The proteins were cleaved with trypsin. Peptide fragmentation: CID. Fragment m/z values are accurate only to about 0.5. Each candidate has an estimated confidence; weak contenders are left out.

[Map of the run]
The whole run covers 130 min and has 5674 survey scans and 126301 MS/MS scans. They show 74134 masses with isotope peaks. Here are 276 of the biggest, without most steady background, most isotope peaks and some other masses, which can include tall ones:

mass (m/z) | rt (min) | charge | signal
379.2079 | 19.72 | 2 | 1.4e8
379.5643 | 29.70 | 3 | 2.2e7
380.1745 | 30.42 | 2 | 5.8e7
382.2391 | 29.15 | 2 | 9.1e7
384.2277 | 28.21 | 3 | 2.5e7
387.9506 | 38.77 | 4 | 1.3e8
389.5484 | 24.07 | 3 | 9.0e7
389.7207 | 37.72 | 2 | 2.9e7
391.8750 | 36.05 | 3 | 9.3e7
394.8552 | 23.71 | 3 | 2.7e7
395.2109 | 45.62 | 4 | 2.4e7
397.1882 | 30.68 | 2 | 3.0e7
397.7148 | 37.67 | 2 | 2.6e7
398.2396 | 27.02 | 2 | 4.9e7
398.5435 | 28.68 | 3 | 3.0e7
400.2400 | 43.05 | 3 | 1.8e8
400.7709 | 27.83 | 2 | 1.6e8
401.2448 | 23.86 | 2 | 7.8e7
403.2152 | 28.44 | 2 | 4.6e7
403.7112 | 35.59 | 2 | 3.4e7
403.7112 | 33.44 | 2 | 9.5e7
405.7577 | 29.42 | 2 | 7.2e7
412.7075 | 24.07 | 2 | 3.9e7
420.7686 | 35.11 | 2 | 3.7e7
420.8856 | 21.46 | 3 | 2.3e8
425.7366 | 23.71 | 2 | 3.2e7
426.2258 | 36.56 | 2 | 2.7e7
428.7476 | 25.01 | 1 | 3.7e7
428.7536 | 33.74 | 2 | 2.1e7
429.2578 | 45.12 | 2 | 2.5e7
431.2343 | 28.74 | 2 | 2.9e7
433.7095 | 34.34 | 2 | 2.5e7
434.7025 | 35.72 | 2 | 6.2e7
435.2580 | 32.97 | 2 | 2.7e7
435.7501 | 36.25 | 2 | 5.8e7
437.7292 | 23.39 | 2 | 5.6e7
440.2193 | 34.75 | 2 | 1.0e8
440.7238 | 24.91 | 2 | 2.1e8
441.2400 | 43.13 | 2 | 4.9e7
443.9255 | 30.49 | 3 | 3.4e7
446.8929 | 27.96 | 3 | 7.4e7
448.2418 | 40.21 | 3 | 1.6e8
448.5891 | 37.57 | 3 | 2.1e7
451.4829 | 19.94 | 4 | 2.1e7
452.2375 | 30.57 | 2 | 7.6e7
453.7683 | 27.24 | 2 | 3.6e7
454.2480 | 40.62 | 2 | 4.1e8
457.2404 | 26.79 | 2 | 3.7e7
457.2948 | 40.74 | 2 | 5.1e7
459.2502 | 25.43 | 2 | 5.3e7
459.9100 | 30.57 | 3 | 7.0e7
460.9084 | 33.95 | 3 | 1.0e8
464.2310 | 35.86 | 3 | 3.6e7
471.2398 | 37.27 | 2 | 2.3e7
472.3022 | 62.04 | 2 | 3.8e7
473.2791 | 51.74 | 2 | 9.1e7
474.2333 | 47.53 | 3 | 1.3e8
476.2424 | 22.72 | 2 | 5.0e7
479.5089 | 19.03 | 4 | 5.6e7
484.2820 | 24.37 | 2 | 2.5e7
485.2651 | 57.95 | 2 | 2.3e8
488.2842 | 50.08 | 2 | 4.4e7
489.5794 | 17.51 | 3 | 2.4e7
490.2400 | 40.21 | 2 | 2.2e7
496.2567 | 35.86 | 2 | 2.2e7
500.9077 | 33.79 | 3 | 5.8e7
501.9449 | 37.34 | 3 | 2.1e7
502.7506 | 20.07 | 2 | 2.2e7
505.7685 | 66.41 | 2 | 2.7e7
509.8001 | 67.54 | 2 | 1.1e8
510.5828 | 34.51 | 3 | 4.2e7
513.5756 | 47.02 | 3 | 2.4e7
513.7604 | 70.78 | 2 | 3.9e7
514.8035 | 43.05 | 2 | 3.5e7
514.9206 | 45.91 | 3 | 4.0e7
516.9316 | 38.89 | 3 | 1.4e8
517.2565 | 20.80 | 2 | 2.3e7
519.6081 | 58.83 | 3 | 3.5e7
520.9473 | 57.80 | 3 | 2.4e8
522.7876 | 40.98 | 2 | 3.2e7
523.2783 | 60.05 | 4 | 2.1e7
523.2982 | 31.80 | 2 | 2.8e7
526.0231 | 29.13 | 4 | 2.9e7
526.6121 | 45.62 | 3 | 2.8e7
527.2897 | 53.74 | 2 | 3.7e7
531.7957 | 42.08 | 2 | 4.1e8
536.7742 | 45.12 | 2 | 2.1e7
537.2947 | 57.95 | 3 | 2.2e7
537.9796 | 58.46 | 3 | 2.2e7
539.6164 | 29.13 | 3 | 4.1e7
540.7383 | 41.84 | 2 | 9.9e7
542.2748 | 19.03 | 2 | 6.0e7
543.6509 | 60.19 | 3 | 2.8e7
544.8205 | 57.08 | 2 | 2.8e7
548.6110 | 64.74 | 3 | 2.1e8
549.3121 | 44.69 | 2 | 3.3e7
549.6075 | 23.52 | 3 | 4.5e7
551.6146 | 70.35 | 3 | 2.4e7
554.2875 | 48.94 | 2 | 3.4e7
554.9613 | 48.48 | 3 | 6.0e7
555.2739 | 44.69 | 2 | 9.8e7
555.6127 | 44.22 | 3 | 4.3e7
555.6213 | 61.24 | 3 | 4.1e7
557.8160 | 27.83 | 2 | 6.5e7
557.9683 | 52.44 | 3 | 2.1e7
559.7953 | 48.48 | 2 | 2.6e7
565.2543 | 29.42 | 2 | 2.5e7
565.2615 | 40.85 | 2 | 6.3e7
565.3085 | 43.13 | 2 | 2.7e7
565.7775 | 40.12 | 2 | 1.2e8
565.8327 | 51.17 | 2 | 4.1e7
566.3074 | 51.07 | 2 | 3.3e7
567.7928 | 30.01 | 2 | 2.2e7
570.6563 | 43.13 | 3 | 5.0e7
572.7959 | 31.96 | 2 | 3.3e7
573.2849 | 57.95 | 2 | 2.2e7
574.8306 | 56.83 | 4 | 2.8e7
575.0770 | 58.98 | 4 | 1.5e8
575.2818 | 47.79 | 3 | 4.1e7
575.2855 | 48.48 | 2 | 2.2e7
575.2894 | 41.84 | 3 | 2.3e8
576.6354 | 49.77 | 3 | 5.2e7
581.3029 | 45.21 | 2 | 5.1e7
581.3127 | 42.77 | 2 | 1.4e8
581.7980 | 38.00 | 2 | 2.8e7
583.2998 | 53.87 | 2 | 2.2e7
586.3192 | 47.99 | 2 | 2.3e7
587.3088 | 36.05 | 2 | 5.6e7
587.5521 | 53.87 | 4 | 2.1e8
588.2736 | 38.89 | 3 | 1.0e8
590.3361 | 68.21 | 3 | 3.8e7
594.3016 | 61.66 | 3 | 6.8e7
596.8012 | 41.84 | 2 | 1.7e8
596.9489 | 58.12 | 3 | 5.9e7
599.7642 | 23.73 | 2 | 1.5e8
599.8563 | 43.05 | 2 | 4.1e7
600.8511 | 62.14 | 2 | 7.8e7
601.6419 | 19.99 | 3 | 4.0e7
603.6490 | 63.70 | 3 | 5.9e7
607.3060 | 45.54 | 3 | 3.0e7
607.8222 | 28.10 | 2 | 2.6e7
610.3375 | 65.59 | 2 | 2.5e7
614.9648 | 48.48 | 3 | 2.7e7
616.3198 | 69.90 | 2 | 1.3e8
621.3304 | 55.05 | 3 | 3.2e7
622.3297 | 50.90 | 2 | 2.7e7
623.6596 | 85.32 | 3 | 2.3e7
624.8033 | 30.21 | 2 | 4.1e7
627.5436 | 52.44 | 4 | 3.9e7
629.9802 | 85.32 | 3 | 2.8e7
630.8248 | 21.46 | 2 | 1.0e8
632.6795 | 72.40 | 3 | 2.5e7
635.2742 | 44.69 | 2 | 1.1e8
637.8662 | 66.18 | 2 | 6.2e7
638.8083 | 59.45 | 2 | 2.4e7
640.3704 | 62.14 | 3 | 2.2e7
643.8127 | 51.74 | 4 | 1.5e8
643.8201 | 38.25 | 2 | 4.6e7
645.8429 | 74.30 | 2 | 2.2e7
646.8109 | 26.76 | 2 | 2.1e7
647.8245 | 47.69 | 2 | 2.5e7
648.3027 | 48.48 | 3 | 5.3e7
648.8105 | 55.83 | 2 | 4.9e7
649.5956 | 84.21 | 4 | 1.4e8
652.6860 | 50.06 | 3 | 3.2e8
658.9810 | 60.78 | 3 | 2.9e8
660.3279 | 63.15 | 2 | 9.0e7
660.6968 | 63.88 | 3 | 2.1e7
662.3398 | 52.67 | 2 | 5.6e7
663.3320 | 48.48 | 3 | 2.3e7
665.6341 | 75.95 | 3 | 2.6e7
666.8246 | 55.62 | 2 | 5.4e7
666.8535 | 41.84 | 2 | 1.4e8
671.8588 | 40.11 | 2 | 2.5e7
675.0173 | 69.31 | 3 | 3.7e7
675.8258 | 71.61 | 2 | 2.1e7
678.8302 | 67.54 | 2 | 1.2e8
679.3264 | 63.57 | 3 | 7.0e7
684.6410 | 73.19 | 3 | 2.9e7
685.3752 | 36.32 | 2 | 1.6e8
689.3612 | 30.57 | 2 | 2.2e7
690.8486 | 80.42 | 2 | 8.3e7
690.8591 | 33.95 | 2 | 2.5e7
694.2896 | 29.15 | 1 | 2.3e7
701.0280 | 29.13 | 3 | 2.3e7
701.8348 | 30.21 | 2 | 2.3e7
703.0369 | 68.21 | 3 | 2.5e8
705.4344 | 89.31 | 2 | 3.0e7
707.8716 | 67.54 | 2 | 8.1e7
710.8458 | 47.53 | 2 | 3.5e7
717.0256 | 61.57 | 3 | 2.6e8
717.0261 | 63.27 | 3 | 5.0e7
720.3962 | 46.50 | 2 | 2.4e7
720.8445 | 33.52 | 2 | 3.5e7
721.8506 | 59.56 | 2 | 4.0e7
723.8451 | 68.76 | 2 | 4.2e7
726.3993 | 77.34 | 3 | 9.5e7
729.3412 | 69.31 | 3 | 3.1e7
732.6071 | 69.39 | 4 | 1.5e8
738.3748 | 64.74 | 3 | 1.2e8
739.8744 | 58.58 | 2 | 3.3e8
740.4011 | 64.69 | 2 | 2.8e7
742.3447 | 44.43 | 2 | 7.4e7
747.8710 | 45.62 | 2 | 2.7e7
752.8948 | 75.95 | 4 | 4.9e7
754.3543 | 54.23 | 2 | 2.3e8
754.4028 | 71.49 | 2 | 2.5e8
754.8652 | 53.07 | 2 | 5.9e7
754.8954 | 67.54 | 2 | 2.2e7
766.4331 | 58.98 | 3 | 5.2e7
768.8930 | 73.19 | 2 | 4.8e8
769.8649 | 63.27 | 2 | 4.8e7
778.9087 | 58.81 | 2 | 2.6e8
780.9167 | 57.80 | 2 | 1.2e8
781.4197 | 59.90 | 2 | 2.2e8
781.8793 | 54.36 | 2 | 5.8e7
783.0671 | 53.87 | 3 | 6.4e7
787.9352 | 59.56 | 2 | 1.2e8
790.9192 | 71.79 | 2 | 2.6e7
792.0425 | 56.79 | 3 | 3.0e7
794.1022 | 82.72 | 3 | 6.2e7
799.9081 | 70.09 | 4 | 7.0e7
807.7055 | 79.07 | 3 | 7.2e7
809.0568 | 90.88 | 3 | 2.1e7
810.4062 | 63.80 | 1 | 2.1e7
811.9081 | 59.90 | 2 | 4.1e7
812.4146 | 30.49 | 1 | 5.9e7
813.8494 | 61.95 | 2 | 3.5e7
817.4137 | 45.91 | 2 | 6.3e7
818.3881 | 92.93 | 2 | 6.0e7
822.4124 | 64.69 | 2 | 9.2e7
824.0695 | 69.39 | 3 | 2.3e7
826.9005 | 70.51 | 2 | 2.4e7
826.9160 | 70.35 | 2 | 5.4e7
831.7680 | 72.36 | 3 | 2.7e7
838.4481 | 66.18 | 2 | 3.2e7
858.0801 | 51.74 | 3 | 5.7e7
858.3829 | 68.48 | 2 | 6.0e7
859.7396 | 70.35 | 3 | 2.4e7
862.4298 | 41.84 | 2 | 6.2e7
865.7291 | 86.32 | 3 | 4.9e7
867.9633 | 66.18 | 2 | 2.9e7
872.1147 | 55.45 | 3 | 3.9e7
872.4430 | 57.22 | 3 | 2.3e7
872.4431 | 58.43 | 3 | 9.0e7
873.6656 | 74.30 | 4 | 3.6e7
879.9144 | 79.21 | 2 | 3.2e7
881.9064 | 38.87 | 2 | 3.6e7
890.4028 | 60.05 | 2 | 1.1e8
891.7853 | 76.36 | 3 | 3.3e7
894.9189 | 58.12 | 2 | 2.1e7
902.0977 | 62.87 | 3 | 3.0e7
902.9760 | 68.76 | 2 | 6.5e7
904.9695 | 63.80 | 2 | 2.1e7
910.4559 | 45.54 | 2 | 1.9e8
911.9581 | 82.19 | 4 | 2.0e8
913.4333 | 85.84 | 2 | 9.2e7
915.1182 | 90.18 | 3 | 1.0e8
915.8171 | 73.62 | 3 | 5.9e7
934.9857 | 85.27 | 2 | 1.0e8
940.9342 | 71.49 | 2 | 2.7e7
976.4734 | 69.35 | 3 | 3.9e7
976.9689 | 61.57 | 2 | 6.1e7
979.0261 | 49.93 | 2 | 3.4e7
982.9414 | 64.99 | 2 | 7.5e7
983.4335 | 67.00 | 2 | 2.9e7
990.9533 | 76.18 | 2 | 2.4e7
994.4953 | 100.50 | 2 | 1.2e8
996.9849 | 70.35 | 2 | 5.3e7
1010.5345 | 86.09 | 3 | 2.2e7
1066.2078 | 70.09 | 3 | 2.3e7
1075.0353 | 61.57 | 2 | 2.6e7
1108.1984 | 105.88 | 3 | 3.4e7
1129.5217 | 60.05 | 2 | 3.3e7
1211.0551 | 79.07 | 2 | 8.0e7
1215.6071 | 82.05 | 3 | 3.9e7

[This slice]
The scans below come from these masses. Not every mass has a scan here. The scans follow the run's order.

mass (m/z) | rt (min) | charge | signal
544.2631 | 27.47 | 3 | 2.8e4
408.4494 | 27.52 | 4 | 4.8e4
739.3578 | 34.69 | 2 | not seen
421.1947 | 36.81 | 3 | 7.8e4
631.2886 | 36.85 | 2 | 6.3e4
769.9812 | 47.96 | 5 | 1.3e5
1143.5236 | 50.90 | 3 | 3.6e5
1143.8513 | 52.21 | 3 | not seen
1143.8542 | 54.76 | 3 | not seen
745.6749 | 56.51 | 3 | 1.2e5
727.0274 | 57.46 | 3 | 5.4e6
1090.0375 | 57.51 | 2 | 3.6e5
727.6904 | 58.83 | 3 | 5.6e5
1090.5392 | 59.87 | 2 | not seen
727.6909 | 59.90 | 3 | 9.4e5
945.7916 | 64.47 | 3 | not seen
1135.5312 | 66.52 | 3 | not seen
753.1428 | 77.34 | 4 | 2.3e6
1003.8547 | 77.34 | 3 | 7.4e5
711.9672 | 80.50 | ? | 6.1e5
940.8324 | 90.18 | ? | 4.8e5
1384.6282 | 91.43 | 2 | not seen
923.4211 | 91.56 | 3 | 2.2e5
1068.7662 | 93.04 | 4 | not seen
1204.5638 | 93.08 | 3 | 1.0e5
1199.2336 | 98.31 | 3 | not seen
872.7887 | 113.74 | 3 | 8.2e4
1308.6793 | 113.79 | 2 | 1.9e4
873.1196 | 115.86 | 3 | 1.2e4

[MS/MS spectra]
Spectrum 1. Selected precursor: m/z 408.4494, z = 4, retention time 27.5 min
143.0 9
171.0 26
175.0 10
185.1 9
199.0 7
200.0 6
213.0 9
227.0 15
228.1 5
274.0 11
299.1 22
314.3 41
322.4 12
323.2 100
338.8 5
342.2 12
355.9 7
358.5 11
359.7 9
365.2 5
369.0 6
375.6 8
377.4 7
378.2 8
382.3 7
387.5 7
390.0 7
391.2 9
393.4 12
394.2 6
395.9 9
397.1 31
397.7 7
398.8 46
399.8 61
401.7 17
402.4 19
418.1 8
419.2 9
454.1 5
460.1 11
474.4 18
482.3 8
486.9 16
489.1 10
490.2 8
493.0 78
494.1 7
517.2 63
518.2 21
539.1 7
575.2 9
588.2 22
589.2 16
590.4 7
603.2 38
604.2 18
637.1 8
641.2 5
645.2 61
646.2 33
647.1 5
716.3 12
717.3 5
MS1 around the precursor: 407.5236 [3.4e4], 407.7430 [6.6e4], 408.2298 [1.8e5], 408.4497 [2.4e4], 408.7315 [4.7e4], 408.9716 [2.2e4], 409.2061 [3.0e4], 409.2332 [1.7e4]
Interpreted peaks: y1 175.0, y10 2+ 588.2, y11 2+ 645.2, b2 213.0, b3 342.2, y5-H2O 575.2, a2 185.1, a3 314.3
Putative peptide: IVEDEPNKICEADR [95%]

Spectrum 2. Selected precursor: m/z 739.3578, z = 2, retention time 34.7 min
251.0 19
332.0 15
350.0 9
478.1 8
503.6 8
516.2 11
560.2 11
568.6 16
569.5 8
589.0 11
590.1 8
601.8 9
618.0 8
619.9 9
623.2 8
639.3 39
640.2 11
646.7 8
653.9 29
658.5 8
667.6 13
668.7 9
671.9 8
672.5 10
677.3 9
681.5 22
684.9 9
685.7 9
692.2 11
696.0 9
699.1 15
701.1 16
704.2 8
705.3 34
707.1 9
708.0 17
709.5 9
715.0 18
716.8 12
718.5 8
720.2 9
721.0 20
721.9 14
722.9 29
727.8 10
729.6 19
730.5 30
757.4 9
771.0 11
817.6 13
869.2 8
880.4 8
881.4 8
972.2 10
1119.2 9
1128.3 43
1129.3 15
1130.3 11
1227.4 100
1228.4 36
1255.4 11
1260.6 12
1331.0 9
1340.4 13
Interpreted peaks: y7 869.2, y8 972.2, y10 1128.3, y11 1227.4, y12 1340.4, b2 251.0, b3 350.0, b3-H2O 332.0, p-H2O 2+ 730.5, y10 iso1 1129.3, y11 iso1 1228.4
Putative peptide: HLVGVCYTEEEAK [90%]

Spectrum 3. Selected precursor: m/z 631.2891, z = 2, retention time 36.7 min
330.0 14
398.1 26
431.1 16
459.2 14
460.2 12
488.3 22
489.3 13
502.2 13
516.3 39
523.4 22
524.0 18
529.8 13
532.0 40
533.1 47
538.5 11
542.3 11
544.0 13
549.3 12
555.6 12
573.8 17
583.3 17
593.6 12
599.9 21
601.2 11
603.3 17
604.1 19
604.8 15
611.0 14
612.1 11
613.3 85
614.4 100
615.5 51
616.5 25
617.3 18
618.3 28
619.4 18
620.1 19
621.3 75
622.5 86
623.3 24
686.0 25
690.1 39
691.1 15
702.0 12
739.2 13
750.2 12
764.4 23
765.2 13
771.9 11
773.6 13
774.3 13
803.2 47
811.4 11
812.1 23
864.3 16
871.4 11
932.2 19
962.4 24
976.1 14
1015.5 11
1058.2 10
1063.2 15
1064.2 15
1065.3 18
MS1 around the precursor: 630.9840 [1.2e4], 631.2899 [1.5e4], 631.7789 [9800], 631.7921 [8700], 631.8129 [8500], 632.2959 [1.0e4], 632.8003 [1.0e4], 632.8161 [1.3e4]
Interpreted peaks: y4 488.3, y6 690.1, y7 803.2, y8 932.2, y9 2+ 516.3, y10 2+ 573.8, b3 330.0, b4 459.2, b7 774.3, b9 1058.2, p-H2O 2+ 622.5, y6 iso1 691.1
Putative peptide: DDVELSDFHGK [98%]

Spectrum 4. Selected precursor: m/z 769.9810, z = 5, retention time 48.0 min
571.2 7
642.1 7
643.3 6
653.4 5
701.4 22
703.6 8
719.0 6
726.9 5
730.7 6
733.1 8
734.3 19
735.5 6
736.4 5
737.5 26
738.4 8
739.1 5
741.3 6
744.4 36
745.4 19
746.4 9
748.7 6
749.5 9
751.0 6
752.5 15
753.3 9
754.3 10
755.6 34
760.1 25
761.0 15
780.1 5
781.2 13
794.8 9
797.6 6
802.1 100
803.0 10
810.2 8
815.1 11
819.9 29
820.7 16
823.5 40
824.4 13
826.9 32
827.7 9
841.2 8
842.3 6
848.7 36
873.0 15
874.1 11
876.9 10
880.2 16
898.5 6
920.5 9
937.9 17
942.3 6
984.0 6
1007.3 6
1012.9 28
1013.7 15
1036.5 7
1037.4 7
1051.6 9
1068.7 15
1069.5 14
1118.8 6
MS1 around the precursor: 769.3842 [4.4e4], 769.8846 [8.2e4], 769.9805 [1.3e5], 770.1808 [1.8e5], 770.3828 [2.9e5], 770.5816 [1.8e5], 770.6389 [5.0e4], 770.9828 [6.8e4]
Interpreted peaks: y14 2+ 744.4, y16 2+ 823.5, y17 2+ 873.0, y24 3+ 826.9, b6 571.2, b11 1036.5, b16 2+ 802.1, b21 2+ 1051.6
Putative peptide: APSSLDAPAPETAC[+57.0215]PHSGFAHVSAPTAGGTHITQVHIR [90%]

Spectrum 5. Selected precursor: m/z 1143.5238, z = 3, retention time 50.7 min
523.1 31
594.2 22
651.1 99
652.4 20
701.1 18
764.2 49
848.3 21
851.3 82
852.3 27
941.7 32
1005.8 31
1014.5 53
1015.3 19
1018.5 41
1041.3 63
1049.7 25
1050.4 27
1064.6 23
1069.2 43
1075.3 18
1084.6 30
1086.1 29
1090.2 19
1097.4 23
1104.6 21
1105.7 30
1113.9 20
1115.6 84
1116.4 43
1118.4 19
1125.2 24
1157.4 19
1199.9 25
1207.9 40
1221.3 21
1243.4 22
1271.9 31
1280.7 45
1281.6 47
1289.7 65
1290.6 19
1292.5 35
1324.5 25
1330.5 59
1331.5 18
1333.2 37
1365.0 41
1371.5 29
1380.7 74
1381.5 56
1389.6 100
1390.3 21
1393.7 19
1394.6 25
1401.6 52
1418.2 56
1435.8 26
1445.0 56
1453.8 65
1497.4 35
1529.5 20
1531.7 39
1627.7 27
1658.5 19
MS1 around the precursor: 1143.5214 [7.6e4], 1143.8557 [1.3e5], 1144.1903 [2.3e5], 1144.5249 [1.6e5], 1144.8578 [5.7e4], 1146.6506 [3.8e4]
Interpreted peaks: y5 523.1, y6 594.2, y7 651.1, y8 764.2, y9 851.3, y11 1115.6, y12 1243.4, y13 1330.5, y14 1401.6, y15 1529.5, y19 2+ 1018.5, y20 2+ 1069.2, y21 2+ 1104.6, y26 2+ 1365.0, b7 848.3, b11 1221.3, b12 1292.5, b13 1393.7, b19 2+ 1050.4, b21 2+ 1157.4, b22 2+ 1207.9, b23 2+ 1289.7, b24 2+ 1333.2, b25 2+ 1389.6, b26 2+ 1418.2, b27 2+ 1453.8, b28 2+ 1497.4, y11-H2O 1097.4, b20-H2O 2+ 1084.6, b6 or y14 2+ 701.1, y10 or b18 2+ 1014.5, b24-NH3 2+ or b24-H2O 2+ 1324.5, b31 2+ or y31-H2O 2+ 1627.7, y9 iso1 852.3, y11 iso1 1116.4, y13 iso1 1331.5
Putative peptide: RQESEAFSQASATSYQQQASQTYSLGASSSSR [99%]

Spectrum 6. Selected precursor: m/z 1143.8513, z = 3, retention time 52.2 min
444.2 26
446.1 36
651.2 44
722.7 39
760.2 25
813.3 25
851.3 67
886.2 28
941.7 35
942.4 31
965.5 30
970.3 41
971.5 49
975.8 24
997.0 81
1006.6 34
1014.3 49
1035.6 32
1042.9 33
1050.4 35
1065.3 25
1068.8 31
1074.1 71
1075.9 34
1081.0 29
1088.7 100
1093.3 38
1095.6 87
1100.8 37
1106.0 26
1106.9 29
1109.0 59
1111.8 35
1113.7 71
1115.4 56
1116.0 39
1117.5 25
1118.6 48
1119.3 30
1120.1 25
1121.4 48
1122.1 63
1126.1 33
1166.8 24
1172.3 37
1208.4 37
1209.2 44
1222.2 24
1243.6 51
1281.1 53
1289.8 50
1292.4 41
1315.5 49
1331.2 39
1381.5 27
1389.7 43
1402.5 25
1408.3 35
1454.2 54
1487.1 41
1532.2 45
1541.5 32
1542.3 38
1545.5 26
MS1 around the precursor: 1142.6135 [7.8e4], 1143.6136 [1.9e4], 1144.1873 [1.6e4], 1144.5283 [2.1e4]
Interpreted peaks: y7 651.2, y9 851.3, y11 1115.4, y14 1402.5, y18 2+ 975.8, b12 1292.4, b16 2+ 886.2, b19 2+ 1050.4, b20 2+ 1093.3, b22 2+ 1208.4, b27 2+ 1454.2, b29 2+ 1541.5, b15-H2O 2+ 813.3, y10 or b18 2+ 1014.3, b25-NH3 2+ or b25-H2O 2+ 1381.5
Putative peptide: RQESEAFSQASATSYQQQASQ[+0.9840]TYSLGASSSSR [25%]; or RQESEAFSQASATSYQQ[+0.9840]QASQTYSLGASSSSR [15%]; or RQESEAFSQASATSYQQQ[+0.9840]ASQTYSLGASSSSR [15%]; or RQESEAFSQ[+0.9840]ASATSYQQQASQTYSLGASSSSR [5%]
The doubt is over which residue is modified.

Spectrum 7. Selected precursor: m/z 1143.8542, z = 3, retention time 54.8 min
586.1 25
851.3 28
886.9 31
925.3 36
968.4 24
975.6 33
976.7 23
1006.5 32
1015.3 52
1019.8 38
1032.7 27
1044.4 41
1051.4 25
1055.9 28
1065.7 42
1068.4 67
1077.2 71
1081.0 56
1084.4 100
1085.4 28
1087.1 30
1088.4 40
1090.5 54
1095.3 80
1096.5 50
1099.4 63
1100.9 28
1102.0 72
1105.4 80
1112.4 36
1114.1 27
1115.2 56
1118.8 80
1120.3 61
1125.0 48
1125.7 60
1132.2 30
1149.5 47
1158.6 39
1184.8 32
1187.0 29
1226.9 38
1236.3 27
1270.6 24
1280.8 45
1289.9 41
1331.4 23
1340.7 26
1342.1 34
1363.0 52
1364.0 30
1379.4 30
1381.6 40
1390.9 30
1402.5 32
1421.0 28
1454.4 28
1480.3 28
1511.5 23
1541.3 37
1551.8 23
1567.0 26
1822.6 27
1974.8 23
Interpreted peaks: nothing assigned
Putative peptide: no peptide assigned

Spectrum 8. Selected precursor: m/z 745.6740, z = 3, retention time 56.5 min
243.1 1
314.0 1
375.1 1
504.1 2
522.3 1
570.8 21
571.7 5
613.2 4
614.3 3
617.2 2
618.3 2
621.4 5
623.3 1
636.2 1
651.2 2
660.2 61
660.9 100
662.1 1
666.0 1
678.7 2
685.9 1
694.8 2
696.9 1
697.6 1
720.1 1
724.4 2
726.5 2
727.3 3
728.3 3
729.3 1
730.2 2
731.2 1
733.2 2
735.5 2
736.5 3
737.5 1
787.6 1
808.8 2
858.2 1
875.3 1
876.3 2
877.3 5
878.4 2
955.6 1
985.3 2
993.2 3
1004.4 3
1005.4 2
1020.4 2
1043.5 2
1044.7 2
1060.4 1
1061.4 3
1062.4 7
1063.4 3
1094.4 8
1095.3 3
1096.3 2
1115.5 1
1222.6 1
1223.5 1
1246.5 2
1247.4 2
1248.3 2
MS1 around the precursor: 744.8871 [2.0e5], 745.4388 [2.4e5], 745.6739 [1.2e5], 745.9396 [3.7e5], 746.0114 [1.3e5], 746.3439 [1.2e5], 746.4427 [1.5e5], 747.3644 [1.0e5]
Interpreted peaks: y11 2+ 570.8, y12 2+ 621.4, b9 993.2, b10 1094.4, b20 2+ 1044.7, b10 iso1 1095.3
Putative peptide: AAGEEC[+57.0215]PMFTPPGGETVEQVK picked at isotope +1 [80%]

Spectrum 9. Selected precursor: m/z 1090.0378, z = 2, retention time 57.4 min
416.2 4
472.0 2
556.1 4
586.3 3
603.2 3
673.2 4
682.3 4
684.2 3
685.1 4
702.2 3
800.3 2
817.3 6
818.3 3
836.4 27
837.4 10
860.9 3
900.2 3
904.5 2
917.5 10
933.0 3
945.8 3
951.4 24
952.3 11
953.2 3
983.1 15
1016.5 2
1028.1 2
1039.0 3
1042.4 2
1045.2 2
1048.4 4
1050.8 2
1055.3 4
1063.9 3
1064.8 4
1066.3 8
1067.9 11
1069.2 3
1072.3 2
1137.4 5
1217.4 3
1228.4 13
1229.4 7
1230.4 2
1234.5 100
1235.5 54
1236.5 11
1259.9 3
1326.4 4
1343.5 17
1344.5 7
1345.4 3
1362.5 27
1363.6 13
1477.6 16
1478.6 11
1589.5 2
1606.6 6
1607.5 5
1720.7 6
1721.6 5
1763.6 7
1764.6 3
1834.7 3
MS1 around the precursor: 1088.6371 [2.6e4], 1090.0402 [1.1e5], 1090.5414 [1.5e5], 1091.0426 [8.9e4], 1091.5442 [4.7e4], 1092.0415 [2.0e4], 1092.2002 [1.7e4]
Interpreted peaks: y3 416.2, y5 586.3, y6 673.2, y7 836.4, y8 951.4, y10 1137.4, y11 1234.5, y12 1362.5, y13 1477.6, y14 1606.6, y15 1720.7, y15 2+ 860.9, y16 2+ 917.5, y17 2+ 983.1, b6 702.2, b7 817.3, b9 1042.4, b11 1228.4, b12 1343.5, b16 1763.6, y9-H2O 1048.4, y11-NH3 1217.4, b5-NH3 556.1, b6-H2O 684.2, b6-NH3 685.1, b7-NH3 800.3, b12-NH3 1326.4, y7 iso1 837.4, y8 iso1 952.3, b11 iso1 1229.4, y11 iso1 1235.5, y12 iso1 1363.6, y13 iso1 1478.6, y14 iso1 1607.5, y15 iso1 1721.6, b16 iso1 1764.6
Putative peptide: TLMLNEDKPADDYSAVLQR [99%]

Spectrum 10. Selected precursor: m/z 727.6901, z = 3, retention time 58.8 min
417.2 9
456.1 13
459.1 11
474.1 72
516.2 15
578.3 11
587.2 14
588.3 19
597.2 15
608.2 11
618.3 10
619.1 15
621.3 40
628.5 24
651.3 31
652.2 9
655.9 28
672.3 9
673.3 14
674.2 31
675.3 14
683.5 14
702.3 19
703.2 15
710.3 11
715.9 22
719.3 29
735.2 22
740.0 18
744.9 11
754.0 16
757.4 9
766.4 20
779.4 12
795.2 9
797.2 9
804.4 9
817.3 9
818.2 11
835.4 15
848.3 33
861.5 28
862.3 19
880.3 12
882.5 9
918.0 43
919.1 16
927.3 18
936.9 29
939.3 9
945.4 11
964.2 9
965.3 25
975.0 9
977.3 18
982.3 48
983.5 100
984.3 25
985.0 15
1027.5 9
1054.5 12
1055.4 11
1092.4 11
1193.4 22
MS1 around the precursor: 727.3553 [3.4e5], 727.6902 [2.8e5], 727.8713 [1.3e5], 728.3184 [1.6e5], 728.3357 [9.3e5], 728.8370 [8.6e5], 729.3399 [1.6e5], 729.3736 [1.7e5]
Interpreted peaks: y3 417.2, y4 516.2, y5 587.2, y6 674.2, y11 2+ 618.3, y13 2+ 740.0, y14 2+ 804.4, y15 2+ 861.5, y16 2+ 918.0, y17 2+ 983.5, b4 459.1, b6 702.3, b7 817.3, b8 945.4, b12 2+ 672.3, b13 2+ 754.0, b16 2+ 882.5, b17 2+ 939.3, y6 iso1 675.3
Putative peptide: TLMLNEDKPADDYSAVLQ[+0.9840]R picked at isotope +1 [90%]

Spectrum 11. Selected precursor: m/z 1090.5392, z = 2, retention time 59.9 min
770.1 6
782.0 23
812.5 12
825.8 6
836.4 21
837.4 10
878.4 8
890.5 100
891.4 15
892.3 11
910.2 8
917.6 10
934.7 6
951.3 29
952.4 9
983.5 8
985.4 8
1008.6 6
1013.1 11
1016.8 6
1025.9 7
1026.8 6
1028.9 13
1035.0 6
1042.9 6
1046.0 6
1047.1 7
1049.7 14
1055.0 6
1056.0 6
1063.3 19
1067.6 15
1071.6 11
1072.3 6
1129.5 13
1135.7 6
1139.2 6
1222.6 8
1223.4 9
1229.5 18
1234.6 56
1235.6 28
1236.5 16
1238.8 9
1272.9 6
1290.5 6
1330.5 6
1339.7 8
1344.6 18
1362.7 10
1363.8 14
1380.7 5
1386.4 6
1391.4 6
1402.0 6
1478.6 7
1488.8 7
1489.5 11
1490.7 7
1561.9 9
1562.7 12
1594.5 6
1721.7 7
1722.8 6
Interpreted peaks: y7 836.4, y8 951.3, y11 1234.6, y12 1362.7, y15 1721.7, y17 2+ 983.5, b11 1229.5, b12 1344.6, b14 1594.5, b13-H2O 1489.5, y7 iso1 837.4, y8 iso1 952.4, y11 iso1 1235.6, y15 iso1 1722.8
Putative peptide: TLMLN[+0.9840]EDKPADDYSAVLQR [45%]; or TLMLNEDKPADDYSAVLQR picked at isotope +1 [5%]
The extra dalton could be deamidation or an isotope peak.

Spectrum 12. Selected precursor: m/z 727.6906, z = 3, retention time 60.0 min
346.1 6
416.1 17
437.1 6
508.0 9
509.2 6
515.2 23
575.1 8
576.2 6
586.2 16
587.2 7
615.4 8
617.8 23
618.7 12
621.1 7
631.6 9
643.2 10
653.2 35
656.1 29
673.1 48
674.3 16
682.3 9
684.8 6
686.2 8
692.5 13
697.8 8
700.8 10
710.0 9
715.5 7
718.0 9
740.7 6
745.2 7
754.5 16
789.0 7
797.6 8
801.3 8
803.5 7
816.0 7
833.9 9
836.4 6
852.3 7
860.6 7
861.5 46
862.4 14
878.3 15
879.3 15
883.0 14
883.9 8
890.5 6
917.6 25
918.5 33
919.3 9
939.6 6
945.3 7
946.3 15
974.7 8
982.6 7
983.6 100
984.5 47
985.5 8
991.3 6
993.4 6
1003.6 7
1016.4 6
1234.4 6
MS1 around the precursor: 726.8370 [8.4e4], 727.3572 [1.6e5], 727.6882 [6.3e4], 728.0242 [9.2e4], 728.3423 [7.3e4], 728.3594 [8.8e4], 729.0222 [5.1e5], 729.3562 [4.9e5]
Interpreted peaks: y3 416.1, y4 515.2, y5 586.2, y7 836.4, y11 1234.4, y11 2+ 617.8, y12 2+ 682.3, y15 2+ 861.5, y16 2+ 917.6, y17 2+ 983.6, b3 346.1, b8 946.3, b11 2+ 615.4, b13 2+ 754.5, b14 2+ 797.6, b15 2+ 833.9, b16 2+ 883.0, b18 2+ 1003.6, y15-H2O 2+ 852.3, b6-NH3 686.2, b13-H2O 2+ 745.2, y6 or b12 2+ 673.1, y5 iso1 587.2
Putative peptide: TLMLN[+0.9840]EDKPADDYSAVLQR picked at isotope +1 [90%]

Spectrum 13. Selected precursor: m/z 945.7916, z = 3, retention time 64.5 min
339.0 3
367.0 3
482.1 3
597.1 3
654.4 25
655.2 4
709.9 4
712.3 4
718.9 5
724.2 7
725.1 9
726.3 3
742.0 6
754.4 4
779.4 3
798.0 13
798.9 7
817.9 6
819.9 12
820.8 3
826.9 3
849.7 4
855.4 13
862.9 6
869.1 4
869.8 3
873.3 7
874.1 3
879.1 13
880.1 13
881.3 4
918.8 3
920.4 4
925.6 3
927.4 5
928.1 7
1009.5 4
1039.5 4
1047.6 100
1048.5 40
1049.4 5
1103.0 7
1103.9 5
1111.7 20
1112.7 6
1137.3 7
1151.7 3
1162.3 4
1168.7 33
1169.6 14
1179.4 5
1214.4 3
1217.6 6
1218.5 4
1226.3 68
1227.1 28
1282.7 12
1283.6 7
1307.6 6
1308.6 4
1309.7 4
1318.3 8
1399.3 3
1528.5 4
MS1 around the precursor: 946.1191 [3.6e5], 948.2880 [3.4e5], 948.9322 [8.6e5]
Interpreted peaks: y9 1009.5, y12 1307.6, y12 2+ 654.4, y13 2+ 718.9, y14 2+ 754.4, y15 2+ 819.9, y19 2+ 1047.6, y20 2+ 1111.7, y21 2+ 1168.7, y22 2+ 1226.3, y23 2+ 1282.7, y23 3+ 855.4, y24 2+ 1318.3, y24 3+ 879.1, b7-H2O 724.2, b7-NH3 725.1, b7-NH3 iso1 726.3, y12 iso1 1308.6
Putative peptide: EAALN[+0.9840]NQPMQVMAEPSNEPAPALFHK [65%]; or EAALNN[+0.9840]QPMQVMAEPSNEPAPALFHK [15%]; or EAALNNQ[+0.9840]PMQVMAEPSNEPAPALFHK [5%]
The doubt is over which residue is modified.

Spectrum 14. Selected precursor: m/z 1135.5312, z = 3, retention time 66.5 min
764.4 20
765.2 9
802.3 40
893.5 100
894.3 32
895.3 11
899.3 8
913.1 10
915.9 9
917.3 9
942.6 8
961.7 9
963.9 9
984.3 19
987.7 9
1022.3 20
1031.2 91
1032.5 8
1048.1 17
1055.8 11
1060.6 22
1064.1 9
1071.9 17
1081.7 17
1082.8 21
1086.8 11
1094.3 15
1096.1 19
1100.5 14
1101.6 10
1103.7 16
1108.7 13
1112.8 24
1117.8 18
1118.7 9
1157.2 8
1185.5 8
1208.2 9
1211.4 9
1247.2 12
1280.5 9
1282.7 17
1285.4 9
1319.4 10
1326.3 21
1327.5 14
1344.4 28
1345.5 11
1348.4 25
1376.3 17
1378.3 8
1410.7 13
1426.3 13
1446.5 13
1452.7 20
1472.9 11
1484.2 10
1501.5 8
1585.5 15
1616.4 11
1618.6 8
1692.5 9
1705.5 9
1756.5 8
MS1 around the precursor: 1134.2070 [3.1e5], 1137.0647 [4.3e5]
Interpreted peaks: y7 764.4, y8 893.5, y9 1022.3, y10 1185.5, y11 1348.4, y19 2+ 1031.2, y23 2+ 1211.4, y28 2+ 1410.7, b11 984.3, b15 1344.4, b18 1585.5, y14-NH3 1618.6, y7 iso1 765.2, b15 iso1 1345.5
Putative peptide: EAELAAGEAAAGDSTPGSSPSSLYYEEPLGQPPR [90%]

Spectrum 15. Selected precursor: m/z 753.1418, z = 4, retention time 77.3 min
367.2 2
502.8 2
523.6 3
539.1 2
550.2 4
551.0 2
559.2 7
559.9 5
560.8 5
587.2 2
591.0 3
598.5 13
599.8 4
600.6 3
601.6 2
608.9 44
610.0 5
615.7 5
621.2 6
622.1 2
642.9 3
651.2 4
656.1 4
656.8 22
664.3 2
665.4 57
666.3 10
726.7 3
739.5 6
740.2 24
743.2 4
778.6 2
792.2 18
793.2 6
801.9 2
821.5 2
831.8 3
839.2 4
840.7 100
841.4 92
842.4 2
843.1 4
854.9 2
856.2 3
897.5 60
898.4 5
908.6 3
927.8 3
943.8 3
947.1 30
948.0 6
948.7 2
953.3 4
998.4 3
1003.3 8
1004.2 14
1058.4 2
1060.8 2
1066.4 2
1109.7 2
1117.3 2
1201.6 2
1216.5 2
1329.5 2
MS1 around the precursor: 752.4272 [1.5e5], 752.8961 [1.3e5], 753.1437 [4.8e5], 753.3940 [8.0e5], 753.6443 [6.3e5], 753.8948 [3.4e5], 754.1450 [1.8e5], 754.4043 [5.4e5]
Interpreted peaks: y17 2+ 840.7, y18 2+ 897.5, y18 3+ 598.5, y19 2+ 947.1, y22 2+ 1109.7, y22 3+ 740.2, b5 550.2, b6 621.2, b10 1004.2, b11 1117.3, b12 1216.5, b12 2+ 608.9, b13 1329.5, b13 2+ 665.4, b8 or y16 2+ 792.2, b5 iso1 551.0, b6 iso1 622.1
Putative peptide: HIADLAGNPDLVLPVPAFN[+0.9840]VIN[+0.9840]GGSHAGNK [45%]; or HIADLAGNPDLVLPVPAFNVIN[+0.9840]GGSHAGN[+0.9840]K [25%]; or HIADLAGNPDLVLPVPAFN[+0.9840]VINGGSHAGN[+0.9840]K [10%]
The doubt is over which residue is modified.

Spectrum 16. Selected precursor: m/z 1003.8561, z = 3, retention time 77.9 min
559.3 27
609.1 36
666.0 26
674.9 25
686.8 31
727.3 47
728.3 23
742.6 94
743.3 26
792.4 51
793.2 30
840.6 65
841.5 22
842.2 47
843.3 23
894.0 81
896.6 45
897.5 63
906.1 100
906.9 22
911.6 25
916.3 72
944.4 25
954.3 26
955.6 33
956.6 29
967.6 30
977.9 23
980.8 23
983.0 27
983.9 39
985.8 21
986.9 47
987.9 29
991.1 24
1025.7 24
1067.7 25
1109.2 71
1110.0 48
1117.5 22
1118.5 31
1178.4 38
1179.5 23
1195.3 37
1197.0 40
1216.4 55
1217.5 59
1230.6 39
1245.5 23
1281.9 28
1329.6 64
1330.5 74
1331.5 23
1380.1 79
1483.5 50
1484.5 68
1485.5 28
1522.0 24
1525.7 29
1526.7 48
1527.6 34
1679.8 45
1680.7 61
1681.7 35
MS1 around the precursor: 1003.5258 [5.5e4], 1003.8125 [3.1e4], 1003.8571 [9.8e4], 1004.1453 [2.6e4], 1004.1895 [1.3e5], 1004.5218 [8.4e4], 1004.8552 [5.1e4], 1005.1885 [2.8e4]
Interpreted peaks: y8 727.3, y9 842.2, y15 1483.5, y15 2+ 742.6, y16 2+ 792.4, y17 1679.8, y17 2+ 840.6, y22 2+ 1109.2, y24 2+ 1195.3, y25 2+ 1230.6, y28 2+ 1380.1, b11 1118.5, b12 1217.5, b13 1330.5, b13 2+ 666.0, b15 1526.7, y8 iso1 728.3, y9 iso1 843.3, b13 iso1 1331.5, b15 iso1 1527.6
Putative peptide: HIADLAGN[+0.9840]PDLVLPVPAFNVIN[+0.9840]GGSHAGNK [30%]; or HIADLAGNPDLVLPVPAFN[+0.9840]VIN[+0.9840]GGSHAGNK [15%]; or HIADLAGNPDLVLPVPAFNVIN[+0.9840]GGSHAGNK picked at isotope +1 [15%]; or HIADLAGNPDLVLPVPAFNVIN[+0.9840]GGSHAGN[+0.9840]K [15%]

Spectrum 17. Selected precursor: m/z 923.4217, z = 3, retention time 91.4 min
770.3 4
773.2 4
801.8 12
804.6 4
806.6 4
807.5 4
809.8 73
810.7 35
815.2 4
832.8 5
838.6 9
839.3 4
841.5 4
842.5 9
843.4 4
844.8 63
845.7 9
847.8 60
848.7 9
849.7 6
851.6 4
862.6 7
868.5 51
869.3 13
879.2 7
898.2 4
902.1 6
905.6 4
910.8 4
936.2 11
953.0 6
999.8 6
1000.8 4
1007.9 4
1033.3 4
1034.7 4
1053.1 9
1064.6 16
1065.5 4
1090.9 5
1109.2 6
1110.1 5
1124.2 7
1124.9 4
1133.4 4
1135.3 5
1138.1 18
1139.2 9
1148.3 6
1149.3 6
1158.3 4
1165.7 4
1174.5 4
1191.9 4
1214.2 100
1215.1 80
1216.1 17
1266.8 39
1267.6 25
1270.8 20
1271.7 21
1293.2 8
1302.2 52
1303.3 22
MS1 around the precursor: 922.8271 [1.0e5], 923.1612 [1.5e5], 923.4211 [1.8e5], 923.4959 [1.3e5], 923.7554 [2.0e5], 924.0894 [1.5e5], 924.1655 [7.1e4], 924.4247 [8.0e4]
Interpreted peaks: y6 770.3, b9 773.2, b18 2+ 936.2, b20 2+ 1064.6, b21 2+ 1138.1, b23 2+ 1266.8, b24 2+ 1302.2, b24-H2O 2+ 1293.2
Putative peptide: AGAEGSSNVFSMFDQTQIQEFKEAF [80%]

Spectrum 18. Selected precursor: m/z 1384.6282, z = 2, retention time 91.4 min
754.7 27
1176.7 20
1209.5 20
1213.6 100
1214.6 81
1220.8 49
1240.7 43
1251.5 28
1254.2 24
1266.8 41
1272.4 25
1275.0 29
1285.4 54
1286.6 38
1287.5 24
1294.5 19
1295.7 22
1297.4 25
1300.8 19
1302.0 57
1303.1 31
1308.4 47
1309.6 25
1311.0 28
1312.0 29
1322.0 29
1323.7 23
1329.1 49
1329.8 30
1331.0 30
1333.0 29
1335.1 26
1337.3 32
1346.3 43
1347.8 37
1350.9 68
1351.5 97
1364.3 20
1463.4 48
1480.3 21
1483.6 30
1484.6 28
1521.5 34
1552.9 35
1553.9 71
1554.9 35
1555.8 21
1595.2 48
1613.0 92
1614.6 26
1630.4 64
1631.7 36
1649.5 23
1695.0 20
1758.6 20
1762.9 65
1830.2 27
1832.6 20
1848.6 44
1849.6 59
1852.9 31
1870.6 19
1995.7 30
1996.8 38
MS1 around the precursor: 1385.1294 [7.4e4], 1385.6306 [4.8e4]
Interpreted peaks: y12 1483.6, y13 1630.4, y15 1848.6, y16 1995.7, y21 2+ 1220.8, b13 1285.4, b18 1870.6, b24 2+ 1302.0, y12 iso1 1484.6, y15 iso1 1849.6, y16 iso1 1996.8
Putative peptide: AGAEGSSNVFSMFDQTQIQEFKEAF [80%]

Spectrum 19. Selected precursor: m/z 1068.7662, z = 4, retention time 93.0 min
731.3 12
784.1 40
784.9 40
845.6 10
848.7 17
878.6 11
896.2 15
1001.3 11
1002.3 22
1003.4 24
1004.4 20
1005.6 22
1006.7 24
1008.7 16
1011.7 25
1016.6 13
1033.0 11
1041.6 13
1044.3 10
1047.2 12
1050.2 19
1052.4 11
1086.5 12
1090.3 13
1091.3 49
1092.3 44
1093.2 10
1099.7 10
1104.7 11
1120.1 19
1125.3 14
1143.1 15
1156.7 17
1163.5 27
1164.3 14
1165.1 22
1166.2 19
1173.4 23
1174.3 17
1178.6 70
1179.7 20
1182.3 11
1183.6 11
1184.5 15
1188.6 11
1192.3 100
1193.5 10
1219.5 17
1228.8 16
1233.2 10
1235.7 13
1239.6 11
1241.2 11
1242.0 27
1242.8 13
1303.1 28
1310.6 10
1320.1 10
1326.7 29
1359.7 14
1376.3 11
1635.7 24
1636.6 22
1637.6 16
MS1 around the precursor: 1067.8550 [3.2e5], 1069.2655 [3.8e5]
Interpreted peaks: y20 2+ 1120.1, y22 2+ 1192.3, y25 2+ 1326.7, y26 2+ 1376.3, b17 2+ 896.2, b23 2+ 1188.6, y21 2+ or b11-H2O 1163.5
Putative peptide: ITAEEATKSSYLNIVGLVGSIDNDFC[+57.0215]GTDMTIGTDSALHR [90%]

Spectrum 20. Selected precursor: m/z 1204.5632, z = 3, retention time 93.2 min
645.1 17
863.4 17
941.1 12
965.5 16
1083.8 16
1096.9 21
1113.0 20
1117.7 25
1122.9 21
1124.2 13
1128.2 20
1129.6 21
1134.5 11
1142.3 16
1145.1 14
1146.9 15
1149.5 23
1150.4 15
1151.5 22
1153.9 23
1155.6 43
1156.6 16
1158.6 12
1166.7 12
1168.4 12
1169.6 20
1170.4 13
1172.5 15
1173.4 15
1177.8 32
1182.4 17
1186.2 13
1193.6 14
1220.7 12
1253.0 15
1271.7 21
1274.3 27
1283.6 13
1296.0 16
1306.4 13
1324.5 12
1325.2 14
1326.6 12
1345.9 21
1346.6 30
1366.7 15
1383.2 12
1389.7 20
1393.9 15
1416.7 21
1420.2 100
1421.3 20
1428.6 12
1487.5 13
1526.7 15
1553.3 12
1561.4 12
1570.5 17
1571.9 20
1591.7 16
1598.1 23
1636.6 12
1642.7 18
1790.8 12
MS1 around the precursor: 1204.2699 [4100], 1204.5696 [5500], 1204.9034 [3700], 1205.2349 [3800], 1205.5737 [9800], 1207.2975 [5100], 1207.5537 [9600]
Interpreted peaks: y10 1193.6, y19 2+ 1155.6, y22 2+ 1346.6, y23 2+ 1420.2, y26 2+ 1570.5, y28 2+ 1642.7, b14 1416.7, b13-H2O 1283.6, b15-H2O or y25 2+ 1526.7, b29 2+ or y13 1598.1
Putative peptide: AGAEGSSNVFSM[+15.9949]FDQTQIQEFKEAFTVIDQN[+0.9840]R [25%]; or AGAEGSSNVFSM[+15.9949]FDQTQIQEFKEAFTVIDQ[+0.9840]NR [20%]
The doubt is over which residue is modified.

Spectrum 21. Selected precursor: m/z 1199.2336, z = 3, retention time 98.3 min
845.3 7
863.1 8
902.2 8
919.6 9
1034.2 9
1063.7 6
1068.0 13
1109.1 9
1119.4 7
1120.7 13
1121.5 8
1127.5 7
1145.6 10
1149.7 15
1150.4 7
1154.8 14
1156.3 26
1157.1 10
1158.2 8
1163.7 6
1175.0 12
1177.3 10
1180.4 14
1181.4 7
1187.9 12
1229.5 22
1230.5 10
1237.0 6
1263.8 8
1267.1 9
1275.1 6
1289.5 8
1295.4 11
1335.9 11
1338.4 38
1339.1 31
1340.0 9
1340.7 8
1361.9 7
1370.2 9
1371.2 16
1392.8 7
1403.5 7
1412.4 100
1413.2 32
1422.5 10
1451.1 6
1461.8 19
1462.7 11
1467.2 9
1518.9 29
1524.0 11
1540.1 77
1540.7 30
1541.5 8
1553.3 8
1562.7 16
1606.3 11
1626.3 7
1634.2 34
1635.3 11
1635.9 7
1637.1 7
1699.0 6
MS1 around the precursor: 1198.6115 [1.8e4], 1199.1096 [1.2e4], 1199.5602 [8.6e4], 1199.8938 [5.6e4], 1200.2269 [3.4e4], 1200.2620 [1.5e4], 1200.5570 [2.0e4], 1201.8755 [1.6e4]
Interpreted peaks: y7 845.3, y9 1063.7, y14 2+ 863.1, y15 2+ 919.6, y17 2+ 1034.2, y19 2+ 1156.3, y20 2+ 1229.5, y21 2+ 1295.4, y22 2+ 1338.4, y23 2+ 1412.4, y24 2+ 1461.8, y25 2+ 1518.9, y26 2+ 1562.7, y28 2+ 1634.2, y29 2+ 1699.0, b23 2+ 1267.1, b12-NH3 1121.5, b27-H2O 2+ 1467.2
Putative peptide: AGAEGSSNVFSMFDQ[+0.9840]TQIQEFKEAFTVIDQNR [45%]; or AGAEGSSNVFSMFDQTQ[+0.9840]IQEFKEAFTVIDQNR [30%]; or AGAEGSSNVFSMFDQTQIQ[+0.9840]EFKEAFTVIDQNR [10%]
The doubt is over which residue is modified.

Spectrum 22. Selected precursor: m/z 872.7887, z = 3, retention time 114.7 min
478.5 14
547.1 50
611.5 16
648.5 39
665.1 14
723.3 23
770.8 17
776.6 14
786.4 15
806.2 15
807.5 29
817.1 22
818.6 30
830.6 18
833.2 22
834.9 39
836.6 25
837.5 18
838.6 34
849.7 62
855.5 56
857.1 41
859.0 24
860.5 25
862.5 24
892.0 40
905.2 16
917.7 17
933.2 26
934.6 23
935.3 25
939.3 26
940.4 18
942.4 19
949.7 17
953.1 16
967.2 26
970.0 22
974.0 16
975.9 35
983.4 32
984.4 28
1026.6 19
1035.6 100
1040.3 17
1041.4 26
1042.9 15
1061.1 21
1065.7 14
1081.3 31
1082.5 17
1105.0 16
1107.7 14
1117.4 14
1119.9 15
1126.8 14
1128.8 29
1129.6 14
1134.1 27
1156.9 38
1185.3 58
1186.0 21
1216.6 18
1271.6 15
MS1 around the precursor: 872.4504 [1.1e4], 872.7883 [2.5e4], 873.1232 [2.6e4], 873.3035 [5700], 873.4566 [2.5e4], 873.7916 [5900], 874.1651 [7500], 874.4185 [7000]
Interpreted peaks: y4 547.1, y6 806.2, y7 934.6, y8 1081.3, y13 2+ 770.8, y19 2+ 1041.4, y20 2+ 1134.1, b18 2+ 970.0, b19 2+ 1035.6, b20 2+ 1128.8, b21 2+ 1185.3
Putative peptide: YSVWIGGSILASLSTFQQMWITK [90%]

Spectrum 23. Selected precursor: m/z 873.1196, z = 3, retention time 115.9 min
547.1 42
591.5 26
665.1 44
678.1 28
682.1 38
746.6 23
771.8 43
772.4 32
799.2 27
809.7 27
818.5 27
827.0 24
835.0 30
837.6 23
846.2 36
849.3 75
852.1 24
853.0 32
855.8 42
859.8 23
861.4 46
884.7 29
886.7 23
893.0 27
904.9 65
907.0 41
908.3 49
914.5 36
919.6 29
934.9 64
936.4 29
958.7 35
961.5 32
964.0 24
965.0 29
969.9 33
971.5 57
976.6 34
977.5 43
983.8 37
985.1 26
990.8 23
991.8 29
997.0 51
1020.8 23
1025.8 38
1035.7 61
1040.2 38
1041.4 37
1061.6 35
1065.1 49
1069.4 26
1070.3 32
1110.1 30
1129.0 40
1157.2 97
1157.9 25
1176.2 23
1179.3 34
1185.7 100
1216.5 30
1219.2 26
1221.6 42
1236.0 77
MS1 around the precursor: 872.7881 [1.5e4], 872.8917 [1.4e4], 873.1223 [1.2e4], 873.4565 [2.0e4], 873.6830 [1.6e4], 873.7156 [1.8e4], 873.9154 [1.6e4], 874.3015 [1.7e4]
Interpreted peaks: y4 547.1, y13 2+ 771.8, y15 2+ 884.7, y18 2+ 985.1, b20 2+ 1129.0, b21 2+ 1185.7
Putative peptide: YSVWIGGSILASLSTFQ[+0.9840]QMWITK [20%]; or YSVWIGGSILASLSTFQQ[+0.9840]MWITK [10%]
The doubt is over which residue is modified.

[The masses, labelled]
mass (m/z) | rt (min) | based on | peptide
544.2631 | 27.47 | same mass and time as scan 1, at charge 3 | IVEDEPNKICEADR
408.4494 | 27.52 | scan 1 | IVEDEPNKICEADR
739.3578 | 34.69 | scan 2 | HLVGVCYTEEEAK
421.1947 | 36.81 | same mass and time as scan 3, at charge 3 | DDVELSDFHGK
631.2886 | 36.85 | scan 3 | DDVELSDFHGK
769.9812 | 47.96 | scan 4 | APSSLDAPAPETAC[+57.0215]PHSGFAHVSAPTAGGTHITQVHIR
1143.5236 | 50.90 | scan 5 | RQESEAFSQASATSYQQQASQTYSLGASSSSR
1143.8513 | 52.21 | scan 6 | RQESEAFSQASATSYQQQASQ[+0.9840]TYSLGASSSSR (only a guess)
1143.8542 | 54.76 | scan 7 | unknown
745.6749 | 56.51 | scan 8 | AAGEEC[+57.0215]PMFTPPGGETVEQVK picked at isotope +1 (uncertain)
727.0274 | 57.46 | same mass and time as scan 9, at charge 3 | TLMLNEDKPADDYSAVLQR
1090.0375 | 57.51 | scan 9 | TLMLNEDKPADDYSAVLQR
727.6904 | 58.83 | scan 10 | TLMLNEDKPADDYSAVLQ[+0.9840]R picked at isotope +1
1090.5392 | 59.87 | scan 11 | TLMLN[+0.9840]EDKPADDYSAVLQR (only a guess)
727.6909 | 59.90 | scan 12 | TLMLN[+0.9840]EDKPADDYSAVLQR picked at isotope +1
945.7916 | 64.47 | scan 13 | EAALN[+0.9840]NQPMQVMAEPSNEPAPALFHK (site uncertain)
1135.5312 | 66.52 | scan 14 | EAELAAGEAAAGDSTPGSSPSSLYYEEPLGQPPR
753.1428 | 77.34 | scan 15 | HIADLAGNPDLVLPVPAFN[+0.9840]VIN[+0.9840]GGSHAGNK (only a guess)
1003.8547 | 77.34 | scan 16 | HIADLAGN[+0.9840]PDLVLPVPAFNVIN[+0.9840]GGSHAGNK (only a guess)
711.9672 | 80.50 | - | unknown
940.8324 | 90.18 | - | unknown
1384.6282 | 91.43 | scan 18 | AGAEGSSNVFSMFDQTQIQEFKEAF (uncertain)
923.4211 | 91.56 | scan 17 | AGAEGSSNVFSMFDQTQIQEFKEAF (uncertain)
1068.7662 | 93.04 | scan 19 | ITAEEATKSSYLNIVGLVGSIDNDFC[+57.0215]GTDMTIGTDSALHR
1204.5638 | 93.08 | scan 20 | AGAEGSSNVFSM[+15.9949]FDQTQIQEFKEAFTVIDQN[+0.9840]R (only a guess)
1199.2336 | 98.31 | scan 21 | AGAEGSSNVFSMFDQ[+0.9840]TQIQEFKEAFTVIDQNR (site uncertain)
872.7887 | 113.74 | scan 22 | YSVWIGGSILASLSTFQQMWITK
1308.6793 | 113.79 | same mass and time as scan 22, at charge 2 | YSVWIGGSILASLSTFQQMWITK
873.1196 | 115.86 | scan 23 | YSVWIGGSILASLSTFQ[+0.9840]QMWITK (only a guess)